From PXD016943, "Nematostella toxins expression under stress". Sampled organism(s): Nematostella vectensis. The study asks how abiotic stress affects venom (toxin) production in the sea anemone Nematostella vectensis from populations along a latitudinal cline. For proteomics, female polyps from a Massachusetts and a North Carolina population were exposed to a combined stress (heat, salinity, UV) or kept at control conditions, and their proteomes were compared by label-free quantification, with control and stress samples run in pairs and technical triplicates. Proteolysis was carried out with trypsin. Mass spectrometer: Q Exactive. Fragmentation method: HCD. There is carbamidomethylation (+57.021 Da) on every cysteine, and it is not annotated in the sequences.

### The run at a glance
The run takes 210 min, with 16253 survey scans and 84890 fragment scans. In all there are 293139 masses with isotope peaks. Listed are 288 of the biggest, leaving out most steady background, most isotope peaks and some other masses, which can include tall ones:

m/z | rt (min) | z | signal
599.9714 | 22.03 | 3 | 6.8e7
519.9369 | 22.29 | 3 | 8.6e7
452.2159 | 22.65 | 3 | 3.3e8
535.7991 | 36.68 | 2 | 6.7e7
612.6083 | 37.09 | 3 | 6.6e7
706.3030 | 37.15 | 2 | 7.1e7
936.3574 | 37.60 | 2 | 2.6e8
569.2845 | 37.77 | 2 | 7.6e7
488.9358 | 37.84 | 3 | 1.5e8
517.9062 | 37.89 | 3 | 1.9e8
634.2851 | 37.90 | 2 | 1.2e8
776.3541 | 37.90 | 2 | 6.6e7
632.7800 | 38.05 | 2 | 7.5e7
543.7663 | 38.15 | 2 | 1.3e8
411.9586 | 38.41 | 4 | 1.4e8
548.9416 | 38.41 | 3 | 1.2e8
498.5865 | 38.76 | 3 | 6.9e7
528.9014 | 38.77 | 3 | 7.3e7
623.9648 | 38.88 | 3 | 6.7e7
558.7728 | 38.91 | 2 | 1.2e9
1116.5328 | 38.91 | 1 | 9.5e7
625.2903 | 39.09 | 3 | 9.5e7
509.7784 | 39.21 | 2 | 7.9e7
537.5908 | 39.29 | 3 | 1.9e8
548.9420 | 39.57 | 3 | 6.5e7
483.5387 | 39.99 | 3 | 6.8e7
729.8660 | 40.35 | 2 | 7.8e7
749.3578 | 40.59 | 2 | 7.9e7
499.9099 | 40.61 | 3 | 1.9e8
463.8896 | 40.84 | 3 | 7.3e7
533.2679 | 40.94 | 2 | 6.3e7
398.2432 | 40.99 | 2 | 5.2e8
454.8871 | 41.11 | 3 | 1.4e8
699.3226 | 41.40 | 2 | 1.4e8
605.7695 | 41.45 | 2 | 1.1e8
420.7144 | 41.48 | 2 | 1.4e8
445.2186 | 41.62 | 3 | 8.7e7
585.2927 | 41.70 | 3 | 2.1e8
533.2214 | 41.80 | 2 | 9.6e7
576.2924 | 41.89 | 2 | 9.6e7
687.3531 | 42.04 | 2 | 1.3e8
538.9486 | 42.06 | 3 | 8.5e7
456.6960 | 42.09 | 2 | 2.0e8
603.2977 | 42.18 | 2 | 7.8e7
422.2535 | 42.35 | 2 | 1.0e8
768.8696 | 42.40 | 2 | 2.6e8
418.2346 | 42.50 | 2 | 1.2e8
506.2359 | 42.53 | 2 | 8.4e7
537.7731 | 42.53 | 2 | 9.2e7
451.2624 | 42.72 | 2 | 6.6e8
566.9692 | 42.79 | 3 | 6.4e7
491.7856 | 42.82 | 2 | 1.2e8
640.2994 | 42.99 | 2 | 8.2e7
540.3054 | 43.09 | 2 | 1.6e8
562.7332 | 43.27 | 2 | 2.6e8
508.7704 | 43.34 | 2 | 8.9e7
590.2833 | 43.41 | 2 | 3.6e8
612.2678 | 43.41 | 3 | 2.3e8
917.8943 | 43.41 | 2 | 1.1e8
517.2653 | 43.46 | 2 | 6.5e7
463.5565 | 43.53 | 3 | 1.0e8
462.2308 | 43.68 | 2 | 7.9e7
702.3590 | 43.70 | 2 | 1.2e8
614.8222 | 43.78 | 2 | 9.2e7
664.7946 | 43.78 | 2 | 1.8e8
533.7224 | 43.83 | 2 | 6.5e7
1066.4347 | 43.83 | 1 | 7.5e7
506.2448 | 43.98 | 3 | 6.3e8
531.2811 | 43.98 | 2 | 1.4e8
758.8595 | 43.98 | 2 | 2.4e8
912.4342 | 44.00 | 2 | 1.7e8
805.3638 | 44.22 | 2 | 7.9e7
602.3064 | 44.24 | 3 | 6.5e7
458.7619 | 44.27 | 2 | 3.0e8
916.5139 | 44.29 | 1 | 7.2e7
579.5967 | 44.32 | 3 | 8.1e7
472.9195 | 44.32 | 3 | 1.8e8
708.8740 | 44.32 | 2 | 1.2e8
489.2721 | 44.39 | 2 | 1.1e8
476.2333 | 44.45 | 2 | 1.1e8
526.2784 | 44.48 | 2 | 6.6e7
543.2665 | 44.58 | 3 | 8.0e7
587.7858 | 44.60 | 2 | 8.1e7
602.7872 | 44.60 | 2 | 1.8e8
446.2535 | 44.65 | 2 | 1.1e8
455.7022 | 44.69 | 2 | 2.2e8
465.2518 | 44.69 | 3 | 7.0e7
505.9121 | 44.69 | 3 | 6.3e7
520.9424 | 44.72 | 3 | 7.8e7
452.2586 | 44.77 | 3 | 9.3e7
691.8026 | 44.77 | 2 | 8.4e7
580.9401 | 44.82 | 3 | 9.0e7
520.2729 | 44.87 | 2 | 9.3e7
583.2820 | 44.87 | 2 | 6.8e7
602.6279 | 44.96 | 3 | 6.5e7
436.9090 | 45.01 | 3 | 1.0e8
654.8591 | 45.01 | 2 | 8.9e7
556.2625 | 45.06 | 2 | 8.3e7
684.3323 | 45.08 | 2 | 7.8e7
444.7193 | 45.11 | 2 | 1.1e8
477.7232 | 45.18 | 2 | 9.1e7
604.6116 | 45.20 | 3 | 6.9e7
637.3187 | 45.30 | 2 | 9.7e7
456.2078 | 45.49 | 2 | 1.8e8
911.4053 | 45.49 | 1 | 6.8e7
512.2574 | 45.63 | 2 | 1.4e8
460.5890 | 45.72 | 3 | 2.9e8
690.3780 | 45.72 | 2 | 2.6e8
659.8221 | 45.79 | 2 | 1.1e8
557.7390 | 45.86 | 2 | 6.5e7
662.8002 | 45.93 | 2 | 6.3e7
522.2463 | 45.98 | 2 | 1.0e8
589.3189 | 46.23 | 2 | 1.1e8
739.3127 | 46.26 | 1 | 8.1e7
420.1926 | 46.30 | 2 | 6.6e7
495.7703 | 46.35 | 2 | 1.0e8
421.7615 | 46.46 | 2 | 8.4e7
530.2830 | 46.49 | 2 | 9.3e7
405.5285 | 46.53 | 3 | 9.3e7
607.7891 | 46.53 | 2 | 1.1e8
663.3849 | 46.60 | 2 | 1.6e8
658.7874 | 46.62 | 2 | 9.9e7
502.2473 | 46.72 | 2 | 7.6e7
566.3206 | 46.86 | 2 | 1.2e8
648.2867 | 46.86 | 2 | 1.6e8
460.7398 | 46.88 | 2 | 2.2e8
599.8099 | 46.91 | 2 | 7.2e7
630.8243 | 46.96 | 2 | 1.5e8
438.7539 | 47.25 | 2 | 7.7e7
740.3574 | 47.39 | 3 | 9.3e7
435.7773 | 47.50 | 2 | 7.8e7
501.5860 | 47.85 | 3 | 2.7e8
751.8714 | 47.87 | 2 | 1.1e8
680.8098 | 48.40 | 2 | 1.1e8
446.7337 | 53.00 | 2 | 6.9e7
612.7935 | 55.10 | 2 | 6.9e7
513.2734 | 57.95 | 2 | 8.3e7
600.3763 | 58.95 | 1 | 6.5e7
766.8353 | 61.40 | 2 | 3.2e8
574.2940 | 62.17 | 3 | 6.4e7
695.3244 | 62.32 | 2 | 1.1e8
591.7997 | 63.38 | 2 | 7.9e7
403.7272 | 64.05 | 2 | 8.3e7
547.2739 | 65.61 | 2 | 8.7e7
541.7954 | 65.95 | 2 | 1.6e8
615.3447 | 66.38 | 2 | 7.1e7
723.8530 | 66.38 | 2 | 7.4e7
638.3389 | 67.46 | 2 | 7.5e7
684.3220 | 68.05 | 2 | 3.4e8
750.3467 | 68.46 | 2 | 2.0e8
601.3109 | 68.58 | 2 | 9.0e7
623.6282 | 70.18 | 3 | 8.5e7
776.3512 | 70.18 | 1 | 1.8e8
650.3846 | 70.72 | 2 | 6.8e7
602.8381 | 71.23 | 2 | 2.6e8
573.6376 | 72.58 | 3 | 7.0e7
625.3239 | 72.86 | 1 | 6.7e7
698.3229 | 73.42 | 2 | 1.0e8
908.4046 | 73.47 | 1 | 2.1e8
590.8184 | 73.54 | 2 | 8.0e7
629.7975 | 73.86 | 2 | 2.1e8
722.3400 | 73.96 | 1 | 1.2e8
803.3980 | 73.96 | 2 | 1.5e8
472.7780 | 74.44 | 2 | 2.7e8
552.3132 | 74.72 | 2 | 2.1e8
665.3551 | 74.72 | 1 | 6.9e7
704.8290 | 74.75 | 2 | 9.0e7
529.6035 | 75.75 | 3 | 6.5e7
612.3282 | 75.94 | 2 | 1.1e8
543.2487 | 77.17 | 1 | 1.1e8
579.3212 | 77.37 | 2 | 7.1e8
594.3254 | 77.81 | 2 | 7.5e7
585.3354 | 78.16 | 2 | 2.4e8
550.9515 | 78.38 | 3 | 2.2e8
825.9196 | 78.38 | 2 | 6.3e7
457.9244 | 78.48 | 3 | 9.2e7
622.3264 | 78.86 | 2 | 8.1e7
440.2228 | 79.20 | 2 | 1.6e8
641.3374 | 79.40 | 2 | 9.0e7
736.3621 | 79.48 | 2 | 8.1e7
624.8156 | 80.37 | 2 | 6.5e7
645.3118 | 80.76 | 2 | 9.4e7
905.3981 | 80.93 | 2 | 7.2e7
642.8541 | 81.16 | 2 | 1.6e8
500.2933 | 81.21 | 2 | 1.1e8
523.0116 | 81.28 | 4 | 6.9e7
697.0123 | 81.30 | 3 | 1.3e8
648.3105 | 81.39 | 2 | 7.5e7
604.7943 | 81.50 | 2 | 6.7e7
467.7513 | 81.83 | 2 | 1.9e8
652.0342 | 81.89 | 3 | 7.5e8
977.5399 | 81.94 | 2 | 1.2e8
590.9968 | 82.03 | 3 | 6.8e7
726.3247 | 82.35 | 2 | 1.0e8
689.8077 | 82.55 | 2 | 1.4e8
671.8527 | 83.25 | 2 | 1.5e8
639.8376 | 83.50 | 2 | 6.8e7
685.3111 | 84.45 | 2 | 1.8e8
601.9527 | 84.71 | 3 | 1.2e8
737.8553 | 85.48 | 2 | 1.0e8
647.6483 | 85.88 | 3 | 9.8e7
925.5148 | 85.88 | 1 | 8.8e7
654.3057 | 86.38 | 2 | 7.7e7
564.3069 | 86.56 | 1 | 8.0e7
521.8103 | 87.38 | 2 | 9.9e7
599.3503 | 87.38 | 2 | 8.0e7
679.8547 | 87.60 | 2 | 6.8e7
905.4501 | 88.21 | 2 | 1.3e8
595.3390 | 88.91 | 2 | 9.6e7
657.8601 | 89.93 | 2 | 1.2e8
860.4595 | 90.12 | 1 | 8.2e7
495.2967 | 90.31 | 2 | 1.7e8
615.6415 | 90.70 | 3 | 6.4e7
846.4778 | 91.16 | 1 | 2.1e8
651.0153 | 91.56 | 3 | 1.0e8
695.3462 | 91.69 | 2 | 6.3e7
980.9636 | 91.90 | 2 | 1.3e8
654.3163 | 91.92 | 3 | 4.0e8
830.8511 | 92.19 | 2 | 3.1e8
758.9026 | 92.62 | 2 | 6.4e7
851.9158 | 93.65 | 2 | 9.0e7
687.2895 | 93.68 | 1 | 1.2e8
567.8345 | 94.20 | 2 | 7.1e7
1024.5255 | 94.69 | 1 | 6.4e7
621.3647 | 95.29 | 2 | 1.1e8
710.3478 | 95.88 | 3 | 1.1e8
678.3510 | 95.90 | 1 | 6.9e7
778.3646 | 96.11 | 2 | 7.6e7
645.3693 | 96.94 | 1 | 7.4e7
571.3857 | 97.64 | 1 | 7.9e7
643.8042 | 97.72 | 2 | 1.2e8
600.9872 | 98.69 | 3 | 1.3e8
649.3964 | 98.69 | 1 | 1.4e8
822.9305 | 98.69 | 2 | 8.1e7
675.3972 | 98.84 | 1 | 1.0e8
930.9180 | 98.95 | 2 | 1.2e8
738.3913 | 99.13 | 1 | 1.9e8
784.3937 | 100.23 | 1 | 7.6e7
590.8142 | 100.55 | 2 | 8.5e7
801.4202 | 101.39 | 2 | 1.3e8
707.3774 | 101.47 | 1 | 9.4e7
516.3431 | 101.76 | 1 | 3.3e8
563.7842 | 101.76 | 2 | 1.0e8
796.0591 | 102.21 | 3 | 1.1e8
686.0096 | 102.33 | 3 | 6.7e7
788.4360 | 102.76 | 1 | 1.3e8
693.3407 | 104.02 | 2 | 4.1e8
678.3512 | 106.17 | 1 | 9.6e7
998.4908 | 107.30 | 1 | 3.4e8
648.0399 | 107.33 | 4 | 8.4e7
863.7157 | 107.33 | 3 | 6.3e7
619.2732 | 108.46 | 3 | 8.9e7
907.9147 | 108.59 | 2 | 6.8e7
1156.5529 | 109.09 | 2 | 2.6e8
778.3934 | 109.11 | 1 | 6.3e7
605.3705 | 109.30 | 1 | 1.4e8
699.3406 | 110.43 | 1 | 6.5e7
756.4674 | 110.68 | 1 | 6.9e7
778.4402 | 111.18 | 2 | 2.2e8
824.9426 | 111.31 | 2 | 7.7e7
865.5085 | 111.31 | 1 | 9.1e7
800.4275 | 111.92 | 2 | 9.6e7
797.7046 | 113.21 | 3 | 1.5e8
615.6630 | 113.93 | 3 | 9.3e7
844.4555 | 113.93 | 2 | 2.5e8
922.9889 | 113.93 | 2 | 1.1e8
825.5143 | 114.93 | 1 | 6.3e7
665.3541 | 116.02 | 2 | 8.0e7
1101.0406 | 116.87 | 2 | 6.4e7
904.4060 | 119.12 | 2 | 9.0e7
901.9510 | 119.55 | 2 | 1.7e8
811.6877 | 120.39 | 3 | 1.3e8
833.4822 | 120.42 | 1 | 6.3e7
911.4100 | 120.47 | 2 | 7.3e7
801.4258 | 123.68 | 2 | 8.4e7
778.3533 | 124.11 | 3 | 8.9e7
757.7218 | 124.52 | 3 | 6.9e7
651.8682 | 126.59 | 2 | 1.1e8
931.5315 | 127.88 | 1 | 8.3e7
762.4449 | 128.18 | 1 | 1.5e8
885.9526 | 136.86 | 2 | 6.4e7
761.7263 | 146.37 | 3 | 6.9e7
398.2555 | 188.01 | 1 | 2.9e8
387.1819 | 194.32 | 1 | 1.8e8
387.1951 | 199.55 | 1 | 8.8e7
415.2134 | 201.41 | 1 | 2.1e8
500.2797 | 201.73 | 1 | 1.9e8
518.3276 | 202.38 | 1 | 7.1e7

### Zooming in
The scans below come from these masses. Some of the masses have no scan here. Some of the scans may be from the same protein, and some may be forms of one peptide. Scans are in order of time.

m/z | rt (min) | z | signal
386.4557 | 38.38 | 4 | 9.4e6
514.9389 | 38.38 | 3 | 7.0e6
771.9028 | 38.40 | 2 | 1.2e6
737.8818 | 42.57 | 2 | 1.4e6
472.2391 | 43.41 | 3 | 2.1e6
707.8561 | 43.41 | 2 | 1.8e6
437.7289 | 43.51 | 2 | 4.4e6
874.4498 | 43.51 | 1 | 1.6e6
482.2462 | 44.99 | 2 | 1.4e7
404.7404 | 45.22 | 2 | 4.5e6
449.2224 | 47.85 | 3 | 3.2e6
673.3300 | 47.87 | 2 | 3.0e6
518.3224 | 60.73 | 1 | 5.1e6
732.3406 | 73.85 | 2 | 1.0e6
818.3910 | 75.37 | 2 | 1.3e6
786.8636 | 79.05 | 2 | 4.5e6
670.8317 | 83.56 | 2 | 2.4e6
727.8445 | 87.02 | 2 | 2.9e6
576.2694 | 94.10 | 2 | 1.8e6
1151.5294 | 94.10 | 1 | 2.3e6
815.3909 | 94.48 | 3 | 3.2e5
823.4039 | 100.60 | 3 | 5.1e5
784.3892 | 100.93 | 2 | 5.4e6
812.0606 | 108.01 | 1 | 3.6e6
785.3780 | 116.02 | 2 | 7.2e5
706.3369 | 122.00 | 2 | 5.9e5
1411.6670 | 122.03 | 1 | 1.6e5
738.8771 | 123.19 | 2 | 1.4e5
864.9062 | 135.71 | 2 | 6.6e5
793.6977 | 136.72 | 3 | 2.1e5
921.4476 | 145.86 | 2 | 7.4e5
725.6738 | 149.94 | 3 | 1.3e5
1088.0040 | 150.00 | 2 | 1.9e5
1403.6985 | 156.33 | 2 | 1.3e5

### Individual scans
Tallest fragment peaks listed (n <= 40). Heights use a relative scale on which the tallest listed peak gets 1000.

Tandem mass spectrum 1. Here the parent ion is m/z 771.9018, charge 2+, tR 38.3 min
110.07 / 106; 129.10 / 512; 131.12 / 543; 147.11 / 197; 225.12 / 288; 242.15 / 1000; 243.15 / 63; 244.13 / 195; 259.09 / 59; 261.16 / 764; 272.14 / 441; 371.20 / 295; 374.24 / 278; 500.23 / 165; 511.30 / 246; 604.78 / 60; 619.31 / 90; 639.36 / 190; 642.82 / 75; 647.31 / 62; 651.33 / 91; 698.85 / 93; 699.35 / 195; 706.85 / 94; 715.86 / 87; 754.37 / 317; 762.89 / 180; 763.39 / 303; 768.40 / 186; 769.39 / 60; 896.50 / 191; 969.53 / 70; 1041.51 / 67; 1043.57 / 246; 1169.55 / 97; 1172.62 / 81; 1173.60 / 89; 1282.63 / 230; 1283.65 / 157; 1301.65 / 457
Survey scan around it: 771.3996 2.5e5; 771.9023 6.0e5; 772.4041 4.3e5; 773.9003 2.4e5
Match: LQEEFKEQHLNK (near certain)
Ions assigned: {"y1": 147.11, "y2": 261.16, "y3": 374.24, "y4": 511.30, "y5": 639.36, "y6": 768.40, "y7": 896.50, "y8": 1043.57, "y9": 1172.62, "y10": 1301.65, "y10(2+)": 651.33, "b2": 242.15, "b3": 371.20, "b4": 500.23, "b5": 647.31, "b9": 1169.55, "b10": 1282.63, "b11(2+)": 698.85, "y1-H2O": 129.10, "y2-NH3": 244.13, "y10-H2O": 1283.65, "y10-NH3(2+)": 642.82, "y11-NH3(2+)": 706.85, "b2-NH3": 225.12, "a5": 619.31, "prec-H2O(2+)": 762.89, "prec-NH3(2+)": 763.39, "EE internal": 259.09, "imm(H)": 110.07}

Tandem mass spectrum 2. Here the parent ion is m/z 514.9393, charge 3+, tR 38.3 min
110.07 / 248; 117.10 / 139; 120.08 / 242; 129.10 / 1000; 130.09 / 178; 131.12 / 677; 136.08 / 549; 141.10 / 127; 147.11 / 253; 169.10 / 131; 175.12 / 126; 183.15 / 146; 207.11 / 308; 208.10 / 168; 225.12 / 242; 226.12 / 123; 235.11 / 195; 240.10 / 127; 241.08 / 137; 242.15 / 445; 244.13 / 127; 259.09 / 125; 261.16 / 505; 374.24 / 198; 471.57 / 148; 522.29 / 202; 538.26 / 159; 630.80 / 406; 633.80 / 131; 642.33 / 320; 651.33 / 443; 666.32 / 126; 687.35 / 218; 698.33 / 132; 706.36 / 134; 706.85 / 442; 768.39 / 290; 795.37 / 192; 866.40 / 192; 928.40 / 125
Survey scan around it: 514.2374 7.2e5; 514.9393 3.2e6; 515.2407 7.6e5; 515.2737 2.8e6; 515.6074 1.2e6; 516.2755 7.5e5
Same neutral mass as scan 1, in a different charge state and at about the same time. Shared peaks include scan 1's b2, y1, y2, y3 and y10(2+).
Match: LQEEFKEQHLNK (near certain)
Ions assigned: {"y1": 147.11, "y2": 261.16, "y3": 374.24, "y8(2+)": 522.29, "y10(2+)": 651.33, "b2": 242.15, "y1-H2O": 129.10, "y1-NH3": 130.09, "y2-NH3": 244.13, "y10-H2O(2+)": 642.33, "y11-H2O(2+)": 706.36, "y11-NH3(2+)": 706.85, "b2-NH3": 225.12, "EE-H2O internal": 241.08, "EE internal": 259.09, "imm(H)": 110.07, "imm(F)": 120.08}

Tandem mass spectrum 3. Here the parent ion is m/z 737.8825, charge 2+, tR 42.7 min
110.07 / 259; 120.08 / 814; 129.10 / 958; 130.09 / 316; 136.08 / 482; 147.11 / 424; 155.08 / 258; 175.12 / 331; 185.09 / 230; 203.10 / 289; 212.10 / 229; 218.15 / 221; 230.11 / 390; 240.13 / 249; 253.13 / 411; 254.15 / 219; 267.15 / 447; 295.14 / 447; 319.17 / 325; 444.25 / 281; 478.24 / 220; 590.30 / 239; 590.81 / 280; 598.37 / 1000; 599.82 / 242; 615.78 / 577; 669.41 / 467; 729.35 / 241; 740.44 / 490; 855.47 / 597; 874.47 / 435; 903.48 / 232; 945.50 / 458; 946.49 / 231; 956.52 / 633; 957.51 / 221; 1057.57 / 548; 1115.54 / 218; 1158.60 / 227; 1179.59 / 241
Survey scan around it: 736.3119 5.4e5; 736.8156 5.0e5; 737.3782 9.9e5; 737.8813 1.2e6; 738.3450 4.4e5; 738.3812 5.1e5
Match: FFFEKDQEQKK isolated at M+1 (toss-up)
Ions assigned: {"y1": 147.11, "y7": 903.48, "y9": 1179.59, "y9(2+)": 590.30, "b2": 295.14, "y1-H2O": 129.10, "y1-NH3": 130.09, "a2": 267.15, "imm(F)": 120.08}

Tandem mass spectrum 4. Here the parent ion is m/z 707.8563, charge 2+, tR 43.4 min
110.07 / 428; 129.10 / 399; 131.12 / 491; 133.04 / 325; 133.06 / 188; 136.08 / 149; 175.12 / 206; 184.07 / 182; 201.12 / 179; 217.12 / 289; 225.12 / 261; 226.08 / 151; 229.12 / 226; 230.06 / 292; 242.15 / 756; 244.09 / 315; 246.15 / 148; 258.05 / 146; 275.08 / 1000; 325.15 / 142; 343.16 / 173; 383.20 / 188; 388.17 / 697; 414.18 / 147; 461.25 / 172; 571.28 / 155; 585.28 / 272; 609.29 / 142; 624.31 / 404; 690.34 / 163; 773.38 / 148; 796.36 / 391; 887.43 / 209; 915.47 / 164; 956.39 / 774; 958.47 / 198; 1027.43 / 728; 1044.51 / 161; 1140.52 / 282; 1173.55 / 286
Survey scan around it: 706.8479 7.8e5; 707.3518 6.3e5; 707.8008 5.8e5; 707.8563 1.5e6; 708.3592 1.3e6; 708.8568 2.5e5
Compared with scan 1, the neutral mass is about 128.09 Da lighter. Recurring here: scan 1's b2. Moved by the same mass: that scan's y2 to 133.06 (y1 here), y3 to 246.15 (y2 here), y4 to 383.20 (y3 here), y8 to 915.47 (y7 here), y9 to 1044.51 (y8 here).
Match: LQEEFKEQHLN (near certain)
Ions assigned: {"y1": 133.06, "y2": 246.15, "y3": 383.20, "y7": 915.47, "y8": 1044.51, "y9": 1173.55, "b2": 242.15, "b9(2+)": 585.28, "y2-NH3": 229.12, "b2-NH3": 225.12, "imm(H)": 110.07}

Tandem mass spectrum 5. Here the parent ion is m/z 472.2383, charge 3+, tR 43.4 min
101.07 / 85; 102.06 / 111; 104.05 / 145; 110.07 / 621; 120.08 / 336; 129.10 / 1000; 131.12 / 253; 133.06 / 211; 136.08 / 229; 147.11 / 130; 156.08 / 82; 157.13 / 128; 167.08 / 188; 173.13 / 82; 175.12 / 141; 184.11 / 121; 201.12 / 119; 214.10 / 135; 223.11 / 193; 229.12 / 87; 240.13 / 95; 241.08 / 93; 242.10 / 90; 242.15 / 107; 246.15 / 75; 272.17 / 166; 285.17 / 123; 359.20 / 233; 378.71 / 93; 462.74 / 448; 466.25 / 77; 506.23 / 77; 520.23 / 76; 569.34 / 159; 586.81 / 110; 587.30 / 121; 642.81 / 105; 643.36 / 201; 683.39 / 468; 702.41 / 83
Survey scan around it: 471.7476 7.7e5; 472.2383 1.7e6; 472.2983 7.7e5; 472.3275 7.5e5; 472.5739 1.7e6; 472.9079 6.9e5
Match: LQEEFKEQHLN (long shot)
Ions assigned: {"y1": 133.06, "y2": 246.15, "b2": 242.15, "y2-NH3": 229.12, "y10-NH3(2+)": 642.81, "imm(Q)": 101.07, "imm(E)": 102.06, "imm(H)": 110.07, "imm(F)": 120.08}

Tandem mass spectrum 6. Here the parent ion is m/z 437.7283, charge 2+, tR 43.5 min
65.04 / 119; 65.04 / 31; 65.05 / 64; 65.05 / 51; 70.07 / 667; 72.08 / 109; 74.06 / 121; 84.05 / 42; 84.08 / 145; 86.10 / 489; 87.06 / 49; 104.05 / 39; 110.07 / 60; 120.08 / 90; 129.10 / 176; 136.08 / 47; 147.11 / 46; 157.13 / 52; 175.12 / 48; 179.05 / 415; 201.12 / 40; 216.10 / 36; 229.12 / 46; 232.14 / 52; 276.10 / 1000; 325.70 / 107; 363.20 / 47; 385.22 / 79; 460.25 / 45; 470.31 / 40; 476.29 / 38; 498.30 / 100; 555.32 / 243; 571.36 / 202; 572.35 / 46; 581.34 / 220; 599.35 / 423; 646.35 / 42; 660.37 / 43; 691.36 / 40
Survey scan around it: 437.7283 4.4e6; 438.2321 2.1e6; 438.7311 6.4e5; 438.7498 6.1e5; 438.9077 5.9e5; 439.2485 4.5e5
Match: QM(+15.99)TTHLK (very likely)
Ions assigned: {"y1": 147.11, "y4": 498.30, "y5": 599.35, "b2": 276.10, "y1-H2O": 129.10, "y5-H2O": 581.34, "imm(T)": 74.06, "imm(Q-NH3)": 84.05, "imm(K-NH3)": 84.08, "imm(L/I)": 86.10, "imm(M)": 104.05, "imm(H)": 110.07}

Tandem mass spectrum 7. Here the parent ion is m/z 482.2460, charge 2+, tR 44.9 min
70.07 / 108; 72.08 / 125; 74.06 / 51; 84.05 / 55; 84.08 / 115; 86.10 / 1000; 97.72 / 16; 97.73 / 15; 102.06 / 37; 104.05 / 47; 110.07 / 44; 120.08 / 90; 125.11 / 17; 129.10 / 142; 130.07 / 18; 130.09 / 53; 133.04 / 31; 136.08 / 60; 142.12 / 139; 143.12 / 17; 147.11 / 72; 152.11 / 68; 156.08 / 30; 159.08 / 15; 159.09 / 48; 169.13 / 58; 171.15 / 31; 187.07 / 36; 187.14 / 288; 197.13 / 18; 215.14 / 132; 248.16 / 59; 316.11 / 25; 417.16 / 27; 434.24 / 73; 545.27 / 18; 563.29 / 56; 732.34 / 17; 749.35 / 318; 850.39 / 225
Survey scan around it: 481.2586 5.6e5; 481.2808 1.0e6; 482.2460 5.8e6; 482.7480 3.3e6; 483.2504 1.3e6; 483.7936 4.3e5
Match: LTGEEWTK (near certain)
Ions assigned: {"y1": 147.11, "y2": 248.16, "y3": 434.24, "y4": 563.29, "y6": 749.35, "y7": 850.39, "b2": 215.14, "y1-H2O": 129.10, "y1-NH3": 130.09, "y4-H2O": 545.27, "b2-H2O": 197.13, "a2": 187.14, "TG internal": 159.08, "GE internal": 187.07, "GEE internal": 316.11, "TGEE internal": 417.16, "imm(T)": 74.06, "imm(E-H2O)": 84.05, "imm(K-NH3)": 84.08, "imm(L/I)": 86.10, "imm(E)": 102.06, "imm(W)": 159.09}

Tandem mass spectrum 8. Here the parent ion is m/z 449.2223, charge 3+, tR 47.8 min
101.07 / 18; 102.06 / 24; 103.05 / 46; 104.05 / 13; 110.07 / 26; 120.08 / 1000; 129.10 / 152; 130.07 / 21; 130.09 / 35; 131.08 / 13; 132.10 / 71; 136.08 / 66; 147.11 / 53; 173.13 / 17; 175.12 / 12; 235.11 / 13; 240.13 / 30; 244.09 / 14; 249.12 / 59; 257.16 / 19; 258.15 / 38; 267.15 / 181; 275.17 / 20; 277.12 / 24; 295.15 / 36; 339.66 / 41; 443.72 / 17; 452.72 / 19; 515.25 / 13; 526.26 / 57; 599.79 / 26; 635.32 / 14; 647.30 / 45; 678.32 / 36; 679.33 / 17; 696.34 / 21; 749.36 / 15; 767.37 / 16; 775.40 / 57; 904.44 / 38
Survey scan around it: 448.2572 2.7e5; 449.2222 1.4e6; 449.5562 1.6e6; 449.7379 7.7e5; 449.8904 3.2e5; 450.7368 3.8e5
Match: FFFEKDQEQK (near certain)
Ions assigned: {"y1": 147.11, "y2": 275.17, "y5": 647.30, "y6": 775.40, "y7": 904.44, "y7(2+)": 452.72, "y8(2+)": 526.26, "y9(2+)": 599.79, "b2": 295.15, "y1-H2O": 129.10, "y1-NH3": 130.09, "y2-H2O": 257.16, "y2-NH3": 258.15, "y4-NH3": 515.25, "y7-H2O(2+)": 443.72, "a2": 267.15, "DQ internal": 244.09, "FE-CO internal": 249.12, "FE internal": 277.12, "imm(Q)": 101.07, "imm(E)": 102.06, "imm(F)": 120.08}

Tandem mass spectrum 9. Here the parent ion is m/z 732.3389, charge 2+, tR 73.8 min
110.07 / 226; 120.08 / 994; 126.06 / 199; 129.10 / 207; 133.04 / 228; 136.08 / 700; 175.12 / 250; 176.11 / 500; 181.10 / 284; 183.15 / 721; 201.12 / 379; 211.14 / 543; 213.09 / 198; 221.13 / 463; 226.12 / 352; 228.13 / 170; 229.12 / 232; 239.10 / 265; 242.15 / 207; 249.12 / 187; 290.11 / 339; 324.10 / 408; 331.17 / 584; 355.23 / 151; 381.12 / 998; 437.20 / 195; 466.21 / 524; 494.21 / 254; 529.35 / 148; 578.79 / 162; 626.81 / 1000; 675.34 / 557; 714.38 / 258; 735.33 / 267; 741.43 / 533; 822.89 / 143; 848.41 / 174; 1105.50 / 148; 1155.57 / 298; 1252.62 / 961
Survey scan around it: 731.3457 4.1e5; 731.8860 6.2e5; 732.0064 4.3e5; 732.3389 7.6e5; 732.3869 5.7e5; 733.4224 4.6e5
Match: DLEEQIDTESQR isolated at M+1 (likely)
Ions assigned: {"y1": 175.12, "y6": 735.33, "y7": 848.41, "b2": 229.12, "a2": 201.12}

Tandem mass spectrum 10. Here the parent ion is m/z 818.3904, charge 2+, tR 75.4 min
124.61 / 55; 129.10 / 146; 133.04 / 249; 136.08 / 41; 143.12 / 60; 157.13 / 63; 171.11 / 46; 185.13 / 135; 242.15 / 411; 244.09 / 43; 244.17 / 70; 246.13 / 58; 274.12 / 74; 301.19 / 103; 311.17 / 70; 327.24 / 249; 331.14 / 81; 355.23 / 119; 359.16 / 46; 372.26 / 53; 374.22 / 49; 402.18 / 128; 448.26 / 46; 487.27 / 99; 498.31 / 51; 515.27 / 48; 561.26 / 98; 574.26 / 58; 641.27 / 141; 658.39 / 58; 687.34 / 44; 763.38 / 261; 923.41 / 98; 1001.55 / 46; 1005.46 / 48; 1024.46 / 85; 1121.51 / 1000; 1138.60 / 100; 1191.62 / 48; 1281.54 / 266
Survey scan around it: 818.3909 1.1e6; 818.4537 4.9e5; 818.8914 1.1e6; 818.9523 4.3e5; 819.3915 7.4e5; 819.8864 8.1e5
Match: LAGLCPTCPYEQAR (near certain)
Ions assigned: {"y3": 374.22, "y6": 763.38, "y7": 923.41, "y8": 1024.46, "y9": 1121.51, "y9(2+)": 561.26, "y10": 1281.54, "y10(2+)": 641.27, "b2": 185.13, "b3": 242.15, "b4": 355.23, "b5": 515.27, "a2": 157.13, "a4": 327.24, "a5": 487.27, "GL-CO internal": 143.12, "GL internal": 171.11, "LC-CO internal": 246.13, "LC internal": 274.12, "GLC internal": 331.14, "AGLC internal": 402.18, "imm(C(cam))": 133.04, "imm(Y)": 136.08}
Apparently also in the isolation window: KANALHDDLPLFGPK (2+), giving y2 244.17, y3 301.19, b5 498.31, y6 658.39, y10 1138.60

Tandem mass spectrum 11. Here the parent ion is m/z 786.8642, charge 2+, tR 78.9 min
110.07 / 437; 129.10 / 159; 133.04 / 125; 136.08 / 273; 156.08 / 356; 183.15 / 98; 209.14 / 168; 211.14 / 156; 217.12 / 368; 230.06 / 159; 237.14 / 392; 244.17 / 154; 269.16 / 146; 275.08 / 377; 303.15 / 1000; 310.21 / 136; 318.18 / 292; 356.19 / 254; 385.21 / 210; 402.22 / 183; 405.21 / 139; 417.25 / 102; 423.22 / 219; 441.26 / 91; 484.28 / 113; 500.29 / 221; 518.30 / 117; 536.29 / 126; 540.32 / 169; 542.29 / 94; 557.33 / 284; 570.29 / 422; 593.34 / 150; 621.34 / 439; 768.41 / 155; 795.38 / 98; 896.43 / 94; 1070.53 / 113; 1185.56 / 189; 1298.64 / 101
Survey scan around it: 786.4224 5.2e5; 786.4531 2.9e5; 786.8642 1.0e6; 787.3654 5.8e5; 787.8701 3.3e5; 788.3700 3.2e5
Match: CNLDGSAQYFVGNK (very likely)
Ions assigned: {"y3": 318.18, "y4": 417.25, "y10": 1070.53, "y11": 1185.56, "y12": 1298.64, "b2": 275.08, "y1-H2O": 129.10, "a1": 133.04, "imm(Y)": 136.08}

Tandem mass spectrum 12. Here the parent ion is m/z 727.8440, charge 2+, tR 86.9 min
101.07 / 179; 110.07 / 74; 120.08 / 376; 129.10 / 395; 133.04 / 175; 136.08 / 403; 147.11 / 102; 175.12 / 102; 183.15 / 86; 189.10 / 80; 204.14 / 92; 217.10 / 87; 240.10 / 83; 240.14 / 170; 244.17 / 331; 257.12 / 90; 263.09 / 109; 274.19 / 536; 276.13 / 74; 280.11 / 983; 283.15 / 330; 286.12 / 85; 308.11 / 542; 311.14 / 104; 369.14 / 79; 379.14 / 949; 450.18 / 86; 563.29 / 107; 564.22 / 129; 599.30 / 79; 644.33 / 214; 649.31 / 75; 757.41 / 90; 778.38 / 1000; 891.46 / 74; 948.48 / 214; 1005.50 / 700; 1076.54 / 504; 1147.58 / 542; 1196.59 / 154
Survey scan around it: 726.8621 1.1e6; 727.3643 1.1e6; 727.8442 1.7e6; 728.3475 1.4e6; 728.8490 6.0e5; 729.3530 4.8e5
Match: CFAAGGIPYEDVR (near certain)
Ions assigned: {"y1": 175.12, "y2": 274.19, "y6": 778.38, "y7": 891.46, "y8": 948.48, "y9": 1005.50, "y10": 1076.54, "y11": 1147.58, "b2": 308.11, "b3": 379.14, "b4": 450.18, "b6": 564.22, "a1": 133.04, "a2": 280.11, "AAGG internal": 257.12, "imm(F)": 120.08, "imm(Y)": 136.08}

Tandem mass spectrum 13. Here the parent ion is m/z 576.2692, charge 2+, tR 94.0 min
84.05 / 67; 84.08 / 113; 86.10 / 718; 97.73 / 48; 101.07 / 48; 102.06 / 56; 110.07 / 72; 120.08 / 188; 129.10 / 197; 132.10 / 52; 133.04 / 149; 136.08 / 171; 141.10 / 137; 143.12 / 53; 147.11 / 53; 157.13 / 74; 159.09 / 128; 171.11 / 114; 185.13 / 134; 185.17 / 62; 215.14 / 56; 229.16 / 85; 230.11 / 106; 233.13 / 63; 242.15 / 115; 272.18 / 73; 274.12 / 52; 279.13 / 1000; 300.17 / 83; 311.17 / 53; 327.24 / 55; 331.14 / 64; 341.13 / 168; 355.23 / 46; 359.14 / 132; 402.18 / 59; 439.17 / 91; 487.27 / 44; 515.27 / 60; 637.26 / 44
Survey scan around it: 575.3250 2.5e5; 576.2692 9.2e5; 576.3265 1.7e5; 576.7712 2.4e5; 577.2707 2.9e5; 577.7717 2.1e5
Compared with scan 10, this peptide measures about 484.24 Da lighter. Recurring here: that scan's b2, b3, b4 and b5. Moved by the same mass: scan 10's y6 to 279.13 (y2 here), y7 to 439.17 (y3 here).
Match: LAGLCPTCPY (near certain)
Ions assigned: {"y2": 279.13, "y3": 439.17, "b2": 185.13, "b3": 242.15, "b4": 355.23, "b5": 515.27, "a2": 157.13, "a4": 327.24, "a5": 487.27, "GL-CO internal": 143.12, "GL internal": 171.11, "LC internal": 274.12, "GLC internal": 331.14, "CPT-H2O internal": 341.13, "CPT internal": 359.14, "AGLC internal": 402.18, "imm(L/I)": 86.10, "imm(C(cam))": 133.04, "imm(Y)": 136.08}

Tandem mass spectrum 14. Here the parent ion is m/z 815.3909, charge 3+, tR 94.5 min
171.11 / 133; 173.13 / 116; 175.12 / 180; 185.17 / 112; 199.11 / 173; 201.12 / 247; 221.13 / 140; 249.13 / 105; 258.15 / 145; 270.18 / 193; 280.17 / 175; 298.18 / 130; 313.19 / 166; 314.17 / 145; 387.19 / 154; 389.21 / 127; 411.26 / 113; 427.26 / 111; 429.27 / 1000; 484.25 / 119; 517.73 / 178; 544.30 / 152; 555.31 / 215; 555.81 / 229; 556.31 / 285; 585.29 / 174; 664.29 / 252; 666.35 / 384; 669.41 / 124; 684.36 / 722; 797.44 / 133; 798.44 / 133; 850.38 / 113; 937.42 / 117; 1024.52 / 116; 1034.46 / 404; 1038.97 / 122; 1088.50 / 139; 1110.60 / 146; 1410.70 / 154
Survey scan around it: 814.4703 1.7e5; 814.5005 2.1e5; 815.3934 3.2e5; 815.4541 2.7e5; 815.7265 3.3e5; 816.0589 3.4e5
Match: LGVVNERPELGMDPSWSETGDR (very likely)
Ions assigned: {"y1": 175.12, "y6": 664.29, "y7": 850.38, "y8": 937.42, "y9": 1034.46, "y9(2+)": 517.73, "b2": 171.11, "b3": 270.18, "b13": 1410.70, "VVN internal": 313.19}

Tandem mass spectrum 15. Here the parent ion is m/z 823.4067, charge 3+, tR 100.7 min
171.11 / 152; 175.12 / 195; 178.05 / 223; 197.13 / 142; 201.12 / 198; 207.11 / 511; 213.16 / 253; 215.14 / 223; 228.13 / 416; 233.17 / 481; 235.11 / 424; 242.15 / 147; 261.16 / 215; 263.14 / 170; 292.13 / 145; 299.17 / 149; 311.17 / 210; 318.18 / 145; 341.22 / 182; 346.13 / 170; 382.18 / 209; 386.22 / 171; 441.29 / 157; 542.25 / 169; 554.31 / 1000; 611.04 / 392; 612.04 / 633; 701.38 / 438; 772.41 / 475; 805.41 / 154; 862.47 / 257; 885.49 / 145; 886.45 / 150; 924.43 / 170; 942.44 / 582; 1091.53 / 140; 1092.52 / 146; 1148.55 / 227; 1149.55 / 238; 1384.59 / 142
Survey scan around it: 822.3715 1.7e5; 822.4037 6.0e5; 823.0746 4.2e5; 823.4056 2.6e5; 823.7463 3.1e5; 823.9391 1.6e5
Match: HFSGPDSTLPVN(+0.98)ADGSLAFPAPNR (likely); alternatively HFSGPDSTLPVNADGSLAFPAPNR isolated at M+1 (long shot)
Ions assigned (first sequence): {"y1": 175.12, "y3": 386.22, "y5": 554.31, "y6": 701.38, "y7": 772.41, "y8": 885.49, "y22(2+)": 1092.52, "b9": 942.44, "b9-H2O": 924.43, "FSG internal": 292.13}

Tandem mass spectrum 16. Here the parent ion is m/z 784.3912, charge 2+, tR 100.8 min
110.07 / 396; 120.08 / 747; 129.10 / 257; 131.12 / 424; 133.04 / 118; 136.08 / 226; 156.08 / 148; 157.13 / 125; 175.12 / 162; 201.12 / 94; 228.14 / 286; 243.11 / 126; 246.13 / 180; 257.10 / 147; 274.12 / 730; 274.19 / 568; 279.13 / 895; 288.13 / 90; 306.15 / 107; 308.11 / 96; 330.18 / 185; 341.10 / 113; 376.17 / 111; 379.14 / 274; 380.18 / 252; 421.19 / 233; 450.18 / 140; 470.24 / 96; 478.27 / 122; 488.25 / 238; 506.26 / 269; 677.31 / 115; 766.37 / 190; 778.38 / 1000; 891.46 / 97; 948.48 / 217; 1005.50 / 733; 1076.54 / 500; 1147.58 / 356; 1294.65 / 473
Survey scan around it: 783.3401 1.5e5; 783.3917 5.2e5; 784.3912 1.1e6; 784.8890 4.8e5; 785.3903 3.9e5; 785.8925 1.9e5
Compared with scan 12, this peptide measures about 113.09 Da heavier. The peaks in common include scan 12's y1, y2, y6, y7, y8, y9, y10 and y11. Moved by the same mass: scan 12's b2 to 421.19 (b3 here), b6 to 677.31 (b7 here).
Match: LCFAAGGIPYEDVR (near certain)
Ions assigned: {"y1": 175.12, "y2": 274.19, "y6": 778.38, "y7": 891.46, "y8": 948.48, "y9": 1005.50, "y10": 1076.54, "y11": 1147.58, "y12": 1294.65, "b2": 274.12, "b3": 421.19, "b7": 677.31, "a2": 246.13, "GGI internal": 228.14, "CF internal": 308.11, "CFA internal": 379.14, "CFAA internal": 450.18, "imm(F)": 120.08, "imm(C(cam))": 133.04, "imm(Y)": 136.08}

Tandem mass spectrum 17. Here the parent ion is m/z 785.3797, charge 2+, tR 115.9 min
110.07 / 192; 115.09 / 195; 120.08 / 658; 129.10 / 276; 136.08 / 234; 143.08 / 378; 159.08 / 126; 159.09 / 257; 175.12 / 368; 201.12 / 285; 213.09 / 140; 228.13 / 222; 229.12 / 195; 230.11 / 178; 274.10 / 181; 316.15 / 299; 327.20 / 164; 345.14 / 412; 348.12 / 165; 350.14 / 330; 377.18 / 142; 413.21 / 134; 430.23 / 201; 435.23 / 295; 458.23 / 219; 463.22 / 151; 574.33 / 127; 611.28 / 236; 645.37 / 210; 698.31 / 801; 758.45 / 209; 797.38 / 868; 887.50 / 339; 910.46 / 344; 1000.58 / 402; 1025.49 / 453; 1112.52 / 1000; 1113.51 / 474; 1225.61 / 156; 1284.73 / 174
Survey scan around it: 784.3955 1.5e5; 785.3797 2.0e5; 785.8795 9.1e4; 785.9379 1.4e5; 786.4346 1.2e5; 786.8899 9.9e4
Match: AASDLSDIVSSFSDR (near certain)
Ions assigned: {"y1": 175.12, "y3": 377.18, "y5": 611.28, "y6": 698.31, "y7": 797.38, "y8": 910.46, "y9": 1025.49, "y10": 1112.52, "y11": 1225.61, "b2": 143.08, "b3": 230.11, "b4": 345.14, "b5": 458.23, "a2": 115.09, "AS internal": 159.08, "LS internal": 201.12, "DL internal": 229.12, "ASD internal": 274.10, "SDL internal": 316.15, "FSD internal": 350.14, "imm(F)": 120.08}

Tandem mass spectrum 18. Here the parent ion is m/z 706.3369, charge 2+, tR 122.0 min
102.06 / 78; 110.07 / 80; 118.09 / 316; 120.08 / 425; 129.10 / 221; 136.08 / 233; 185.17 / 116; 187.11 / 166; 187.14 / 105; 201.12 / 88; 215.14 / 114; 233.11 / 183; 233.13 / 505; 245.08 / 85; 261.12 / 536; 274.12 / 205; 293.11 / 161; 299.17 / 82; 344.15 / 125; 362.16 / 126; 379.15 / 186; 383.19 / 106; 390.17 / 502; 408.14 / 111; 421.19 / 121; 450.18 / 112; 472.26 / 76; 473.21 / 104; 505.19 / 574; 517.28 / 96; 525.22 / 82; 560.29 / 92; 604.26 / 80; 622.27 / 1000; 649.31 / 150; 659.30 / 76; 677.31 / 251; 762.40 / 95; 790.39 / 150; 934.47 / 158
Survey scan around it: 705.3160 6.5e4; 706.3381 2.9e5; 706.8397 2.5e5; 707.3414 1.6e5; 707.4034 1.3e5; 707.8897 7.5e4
Compared with scan 16, this peptide measures about 156.11 Da lighter. Recurring here: that scan's b2, b3 and b7. Moved by the same mass: that scan's y6 to 622.27 (y5 here).
Match: LCFAAGGIPYEDV (near certain)
Ions assigned: {"y1": 118.09, "y2": 233.11, "y3": 362.16, "y4": 525.22, "y5": 622.27, "b2": 274.12, "b3": 421.19, "b7": 677.31, "b8": 790.39, "y3-H2O": 344.15, "y5-H2O": 604.26, "b7-H2O": 659.30, "a7": 649.31, "a8": 762.40, "PY-CO internal": 233.13, "ED internal": 245.08, "PY internal": 261.12, "YE internal": 293.11, "AGGI internal": 299.17, "CFA internal": 379.15, "PYE internal": 390.17, "YED internal": 408.14, "CFAA internal": 450.18, "PYED internal": 505.19, "imm(E)": 102.06, "imm(F)": 120.08, "imm(Y)": 136.08}

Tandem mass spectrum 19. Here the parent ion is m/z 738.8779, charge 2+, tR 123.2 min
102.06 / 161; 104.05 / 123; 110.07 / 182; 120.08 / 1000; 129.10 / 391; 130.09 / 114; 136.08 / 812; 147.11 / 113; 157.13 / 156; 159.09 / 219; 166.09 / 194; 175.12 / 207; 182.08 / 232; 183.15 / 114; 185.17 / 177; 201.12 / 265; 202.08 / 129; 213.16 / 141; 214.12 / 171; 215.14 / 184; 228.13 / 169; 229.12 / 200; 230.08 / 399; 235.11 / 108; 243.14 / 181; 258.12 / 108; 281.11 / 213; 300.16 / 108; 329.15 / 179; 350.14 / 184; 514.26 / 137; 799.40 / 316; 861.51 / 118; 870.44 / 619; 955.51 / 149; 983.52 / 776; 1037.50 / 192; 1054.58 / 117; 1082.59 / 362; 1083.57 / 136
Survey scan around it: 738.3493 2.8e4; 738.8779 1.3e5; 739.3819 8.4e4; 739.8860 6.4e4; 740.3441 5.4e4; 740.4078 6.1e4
Match: RLEDLGDAIVNDF (near certain)
Ions assigned: {"y1": 166.09, "y2": 281.11, "b4": 514.26, "b7": 799.40, "b8": 870.44, "b9": 983.52, "b10": 1082.59, "DAI internal": 300.16, "VND internal": 329.15, "imm(E)": 102.06, "imm(F)": 120.08}

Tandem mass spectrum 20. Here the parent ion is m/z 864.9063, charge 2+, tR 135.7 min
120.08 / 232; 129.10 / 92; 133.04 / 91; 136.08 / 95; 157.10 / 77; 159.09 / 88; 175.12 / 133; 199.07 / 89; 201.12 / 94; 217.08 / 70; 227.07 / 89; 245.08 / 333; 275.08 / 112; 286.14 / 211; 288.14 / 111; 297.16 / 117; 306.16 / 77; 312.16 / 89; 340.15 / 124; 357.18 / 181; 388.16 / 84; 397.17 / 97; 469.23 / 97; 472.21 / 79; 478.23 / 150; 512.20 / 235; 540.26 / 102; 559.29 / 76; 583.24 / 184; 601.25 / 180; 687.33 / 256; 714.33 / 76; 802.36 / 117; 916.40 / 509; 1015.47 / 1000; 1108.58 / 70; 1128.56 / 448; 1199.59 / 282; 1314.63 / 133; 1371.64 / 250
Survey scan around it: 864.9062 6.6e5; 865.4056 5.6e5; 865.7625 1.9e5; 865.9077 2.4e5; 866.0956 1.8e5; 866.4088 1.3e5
Match: EDLGDAIVNDFAYMR (near certain)
Ions assigned: {"y1": 175.12, "y2": 306.16, "y3": 469.23, "y4": 540.26, "y5": 687.33, "y6": 802.36, "y7": 916.40, "y8": 1015.47, "y9": 1128.56, "y10": 1199.59, "y11": 1314.63, "y12": 1371.64, "b2": 245.08, "b6": 601.25, "b7": 714.33, "b2-H2O": 227.07, "b3-H2O": 340.15, "b4-H2O": 397.17, "b5-H2O": 512.20, "b6-H2O": 583.24, "a2": 217.08, "DLG internal": 286.14, "LGDA internal": 357.18, "imm(F)": 120.08, "imm(Y)": 136.08}

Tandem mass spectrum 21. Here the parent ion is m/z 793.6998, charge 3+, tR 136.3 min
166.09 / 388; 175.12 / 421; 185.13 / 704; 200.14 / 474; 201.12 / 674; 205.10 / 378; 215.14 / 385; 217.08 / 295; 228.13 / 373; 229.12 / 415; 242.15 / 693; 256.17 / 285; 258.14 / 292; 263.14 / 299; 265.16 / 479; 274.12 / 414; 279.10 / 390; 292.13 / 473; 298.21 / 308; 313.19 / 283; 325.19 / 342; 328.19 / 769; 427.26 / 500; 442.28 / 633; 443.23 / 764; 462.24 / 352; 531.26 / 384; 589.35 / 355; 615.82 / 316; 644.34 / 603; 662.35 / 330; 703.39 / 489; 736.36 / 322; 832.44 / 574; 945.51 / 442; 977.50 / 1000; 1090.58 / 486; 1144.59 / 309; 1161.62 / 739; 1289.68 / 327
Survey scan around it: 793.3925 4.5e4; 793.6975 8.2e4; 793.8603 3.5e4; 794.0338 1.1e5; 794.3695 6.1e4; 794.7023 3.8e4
Match: STSDTFESM(+15.99)FPGMLENFPGLR (likely); alternatively STSDTFESMFP(+15.99)GMLENFPGLR (long shot)
Ions assigned (first sequence): {"y1": 175.12, "y4": 442.28, "y5": 589.35, "y6": 703.39, "y7": 832.44, "y8": 945.51, "y11(2+)": 615.82}

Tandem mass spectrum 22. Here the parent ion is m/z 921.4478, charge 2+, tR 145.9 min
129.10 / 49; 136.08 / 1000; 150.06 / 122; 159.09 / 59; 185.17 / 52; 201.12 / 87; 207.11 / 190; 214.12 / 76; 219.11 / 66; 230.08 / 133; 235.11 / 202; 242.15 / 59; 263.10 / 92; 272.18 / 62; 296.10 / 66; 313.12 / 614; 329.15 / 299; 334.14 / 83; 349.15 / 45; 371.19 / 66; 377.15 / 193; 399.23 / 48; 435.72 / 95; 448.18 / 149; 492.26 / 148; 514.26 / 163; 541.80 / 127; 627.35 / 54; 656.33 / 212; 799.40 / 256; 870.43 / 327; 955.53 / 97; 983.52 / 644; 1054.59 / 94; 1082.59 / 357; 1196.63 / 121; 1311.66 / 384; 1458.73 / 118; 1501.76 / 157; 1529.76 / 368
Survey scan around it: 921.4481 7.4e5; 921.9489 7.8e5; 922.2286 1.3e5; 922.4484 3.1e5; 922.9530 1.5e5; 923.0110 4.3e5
Relative to scan 19, the neutral mass is about 365.14 Da heavier. The peaks in common include scan 19's b4, b7, b8, b9 and b10.
Match: RLEDLGDAIVNDFAYM (near certain)
Ions assigned: {"y1": 150.06, "y2": 313.12, "b3": 399.23, "b4": 514.26, "b5": 627.35, "b7": 799.40, "b8": 870.43, "b8(2+)": 435.72, "b9": 983.52, "b9(2+)": 492.26, "b10": 1082.59, "b10(2+)": 541.80, "b11": 1196.63, "b12": 1311.66, "b12(2+)": 656.33, "b13": 1458.73, "b14": 1529.76, "a9": 955.53, "a10": 1054.59, "a14": 1501.76, "AY-CO internal": 207.11, "VN internal": 214.12, "FA internal": 219.11, "ND internal": 230.08, "AY internal": 235.11, "DF internal": 263.10, "VND internal": 329.15, "DFA internal": 334.14, "NDF internal": 377.15, "NDFA internal": 448.18, "imm(Y)": 136.08}

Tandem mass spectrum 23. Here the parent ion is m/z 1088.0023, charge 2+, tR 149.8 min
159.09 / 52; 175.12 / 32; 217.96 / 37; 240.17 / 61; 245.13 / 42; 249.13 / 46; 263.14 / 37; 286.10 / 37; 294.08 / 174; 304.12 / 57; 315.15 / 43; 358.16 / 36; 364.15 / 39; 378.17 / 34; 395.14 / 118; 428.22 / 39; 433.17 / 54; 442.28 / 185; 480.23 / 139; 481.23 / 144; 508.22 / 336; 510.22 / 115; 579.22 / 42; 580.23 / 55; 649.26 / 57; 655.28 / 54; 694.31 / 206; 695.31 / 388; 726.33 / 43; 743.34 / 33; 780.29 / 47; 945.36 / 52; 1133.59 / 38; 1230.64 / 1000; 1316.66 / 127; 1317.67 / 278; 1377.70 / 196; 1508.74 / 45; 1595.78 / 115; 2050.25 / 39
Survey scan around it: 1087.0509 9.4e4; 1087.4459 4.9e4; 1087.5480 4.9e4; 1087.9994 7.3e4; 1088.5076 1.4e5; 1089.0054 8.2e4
Match: SDTFESMFPGMLENFPGLR (very likely)
Ions assigned: {"y1": 175.12, "y4": 442.28, "y10": 1133.59, "y11": 1230.64, "y12": 1377.70, "y13": 1508.74, "y14": 1595.78, "b3": 304.12, "b5": 580.23, "b8": 945.36, "b3-H2O": 286.10, "b4-H2O": 433.17, "b7-H2O": 780.29, "FP internal": 245.13, "TF internal": 249.13, "DTF internal": 364.15, "TFE internal": 378.17}

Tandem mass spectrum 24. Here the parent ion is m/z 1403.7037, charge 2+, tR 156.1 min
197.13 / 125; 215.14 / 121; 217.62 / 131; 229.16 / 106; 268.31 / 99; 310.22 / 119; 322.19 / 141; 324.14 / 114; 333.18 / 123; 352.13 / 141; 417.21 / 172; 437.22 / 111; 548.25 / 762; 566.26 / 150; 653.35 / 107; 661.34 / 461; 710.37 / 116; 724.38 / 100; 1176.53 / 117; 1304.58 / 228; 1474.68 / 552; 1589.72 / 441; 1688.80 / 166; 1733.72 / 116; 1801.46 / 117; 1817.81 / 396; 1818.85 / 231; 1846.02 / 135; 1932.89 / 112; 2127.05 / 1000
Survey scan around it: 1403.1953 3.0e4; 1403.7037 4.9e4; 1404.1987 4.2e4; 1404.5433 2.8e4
Match: TIMGYLPVLEVDGIQYCESMAIFR isolated at M+1 (very likely)
Ions assigned: {"y2": 322.19, "y6": 724.38, "y9": 1176.53, "y10": 1304.58, "y12": 1474.68, "y13": 1589.72, "y14": 1688.80, "y15": 1817.81, "y18": 2127.05, "b2": 215.14, "b5": 566.26, "b2-H2O": 197.13, "b5-H2O": 548.25, "b6-H2O": 661.34, "LPV internal": 310.22, "MGY internal": 352.13, "PVLEVD internal": 653.35}

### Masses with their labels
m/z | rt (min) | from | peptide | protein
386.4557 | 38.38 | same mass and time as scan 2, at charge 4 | LQEEFKEQHLNK | glutathione transferase (A7RT47)
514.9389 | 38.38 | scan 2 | LQEEFKEQHLNK | glutathione transferase (A7RT47)
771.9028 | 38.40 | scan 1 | LQEEFKEQHLNK | glutathione transferase (A7RT47)
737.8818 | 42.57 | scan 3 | FFFEKDQEQKK isolated at M+1 (uncertain) | glutathione transferase (A7RT47), if the peptide is right
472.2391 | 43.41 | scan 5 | LQEEFKEQHLN (only a guess) | glutathione transferase (A7RT47), if the peptide is right
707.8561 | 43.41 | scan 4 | LQEEFKEQHLN | glutathione transferase (A7RT47)
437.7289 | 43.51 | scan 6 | QM(+15.99)TTHLK | PAN3
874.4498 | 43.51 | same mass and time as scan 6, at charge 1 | QM(+15.99)TTHLK | PAN3
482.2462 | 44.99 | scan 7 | LTGEEWTK | glutathione transferase (A7RT47)
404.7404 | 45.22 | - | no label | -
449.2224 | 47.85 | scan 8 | FFFEKDQEQK | glutathione transferase (A7RT47)
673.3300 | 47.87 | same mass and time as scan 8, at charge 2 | FFFEKDQEQK | glutathione transferase (A7RT47)
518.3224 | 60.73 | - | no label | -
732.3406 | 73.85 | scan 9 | DLEEQIDTESQR isolated at M+1 (uncertain) | v1g180167, if the peptide is right
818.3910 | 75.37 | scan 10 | LAGLCPTCPYEQAR | glutathione transferase (A7RT47)
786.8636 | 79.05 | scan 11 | CNLDGSAQYFVGNK | glutathione transferase (A7RT47)
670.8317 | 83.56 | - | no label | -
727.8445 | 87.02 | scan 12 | CFAAGGIPYEDVR | glutathione transferase (A7RT47)
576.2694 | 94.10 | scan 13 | LAGLCPTCPY | glutathione transferase (A7RT47)
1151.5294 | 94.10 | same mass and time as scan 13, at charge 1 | LAGLCPTCPY | glutathione transferase (A7RT47)
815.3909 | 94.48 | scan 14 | LGVVNERPELGMDPSWSETGDR | PAN3
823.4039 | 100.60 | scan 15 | HFSGPDSTLPVN(+0.98)ADGSLAFPAPNR (uncertain) | PAN3
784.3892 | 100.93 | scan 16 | LCFAAGGIPYEDVR | glutathione transferase (A7RT47)
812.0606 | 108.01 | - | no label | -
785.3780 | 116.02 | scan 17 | AASDLSDIVSSFSDR | v1g180167
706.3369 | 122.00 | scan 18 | LCFAAGGIPYEDV | glutathione transferase (A7RT47)
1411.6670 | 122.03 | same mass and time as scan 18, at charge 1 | LCFAAGGIPYEDV | glutathione transferase (A7RT47)
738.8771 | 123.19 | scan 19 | RLEDLGDAIVNDF | GOLD domain-containing protein (A7S4Z3)
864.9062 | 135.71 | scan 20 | EDLGDAIVNDFAYMR | GOLD domain-containing protein (A7S4Z3)
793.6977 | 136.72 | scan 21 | STSDTFESM(+15.99)FPGMLENFPGLR (site uncertain) | glutathione transferase (A7RT47)
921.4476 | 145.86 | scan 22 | RLEDLGDAIVNDFAYM | GOLD domain-containing protein (A7S4Z3)
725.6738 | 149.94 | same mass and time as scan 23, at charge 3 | SDTFESMFPGMLENFPGLR | glutathione transferase (A7RT47)
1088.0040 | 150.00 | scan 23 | SDTFESMFPGMLENFPGLR | glutathione transferase (A7RT47)
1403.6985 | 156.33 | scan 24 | TIMGYLPVLEVDGIQYCESMAIFR isolated at M+1 | glutathione transferase (A7RT47)

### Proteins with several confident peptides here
- Scans 1, 2, 4, 7, 8, 10, 11, 12, 13, 16, 18, 21, 23 and 24: 13 peptides of glutathione transferase (NEMVEDRAFT_v1g236609, A7RT47). These scans cover residues 20-41, 48-71, 76-89, 107-116, 119-130, 143-156 and 166-186 of its 208 residues. Scans 3 and 5 may belong here too.
- Scans 6, 14 and 15: 3 peptides of PAN2-PAN3 deadenylation complex subunit PAN3 (PAN3, A7SCD7). These scans cover residues 169-192, 331-337 and 384-405 of its 482 residues.
- Scans 19, 20 and 22: 3 peptides of GOLD domain-containing protein (NEMVEDRAFT_v1g185723, A7S4Z3). These scans cover residues 141-157 of its 207 residues.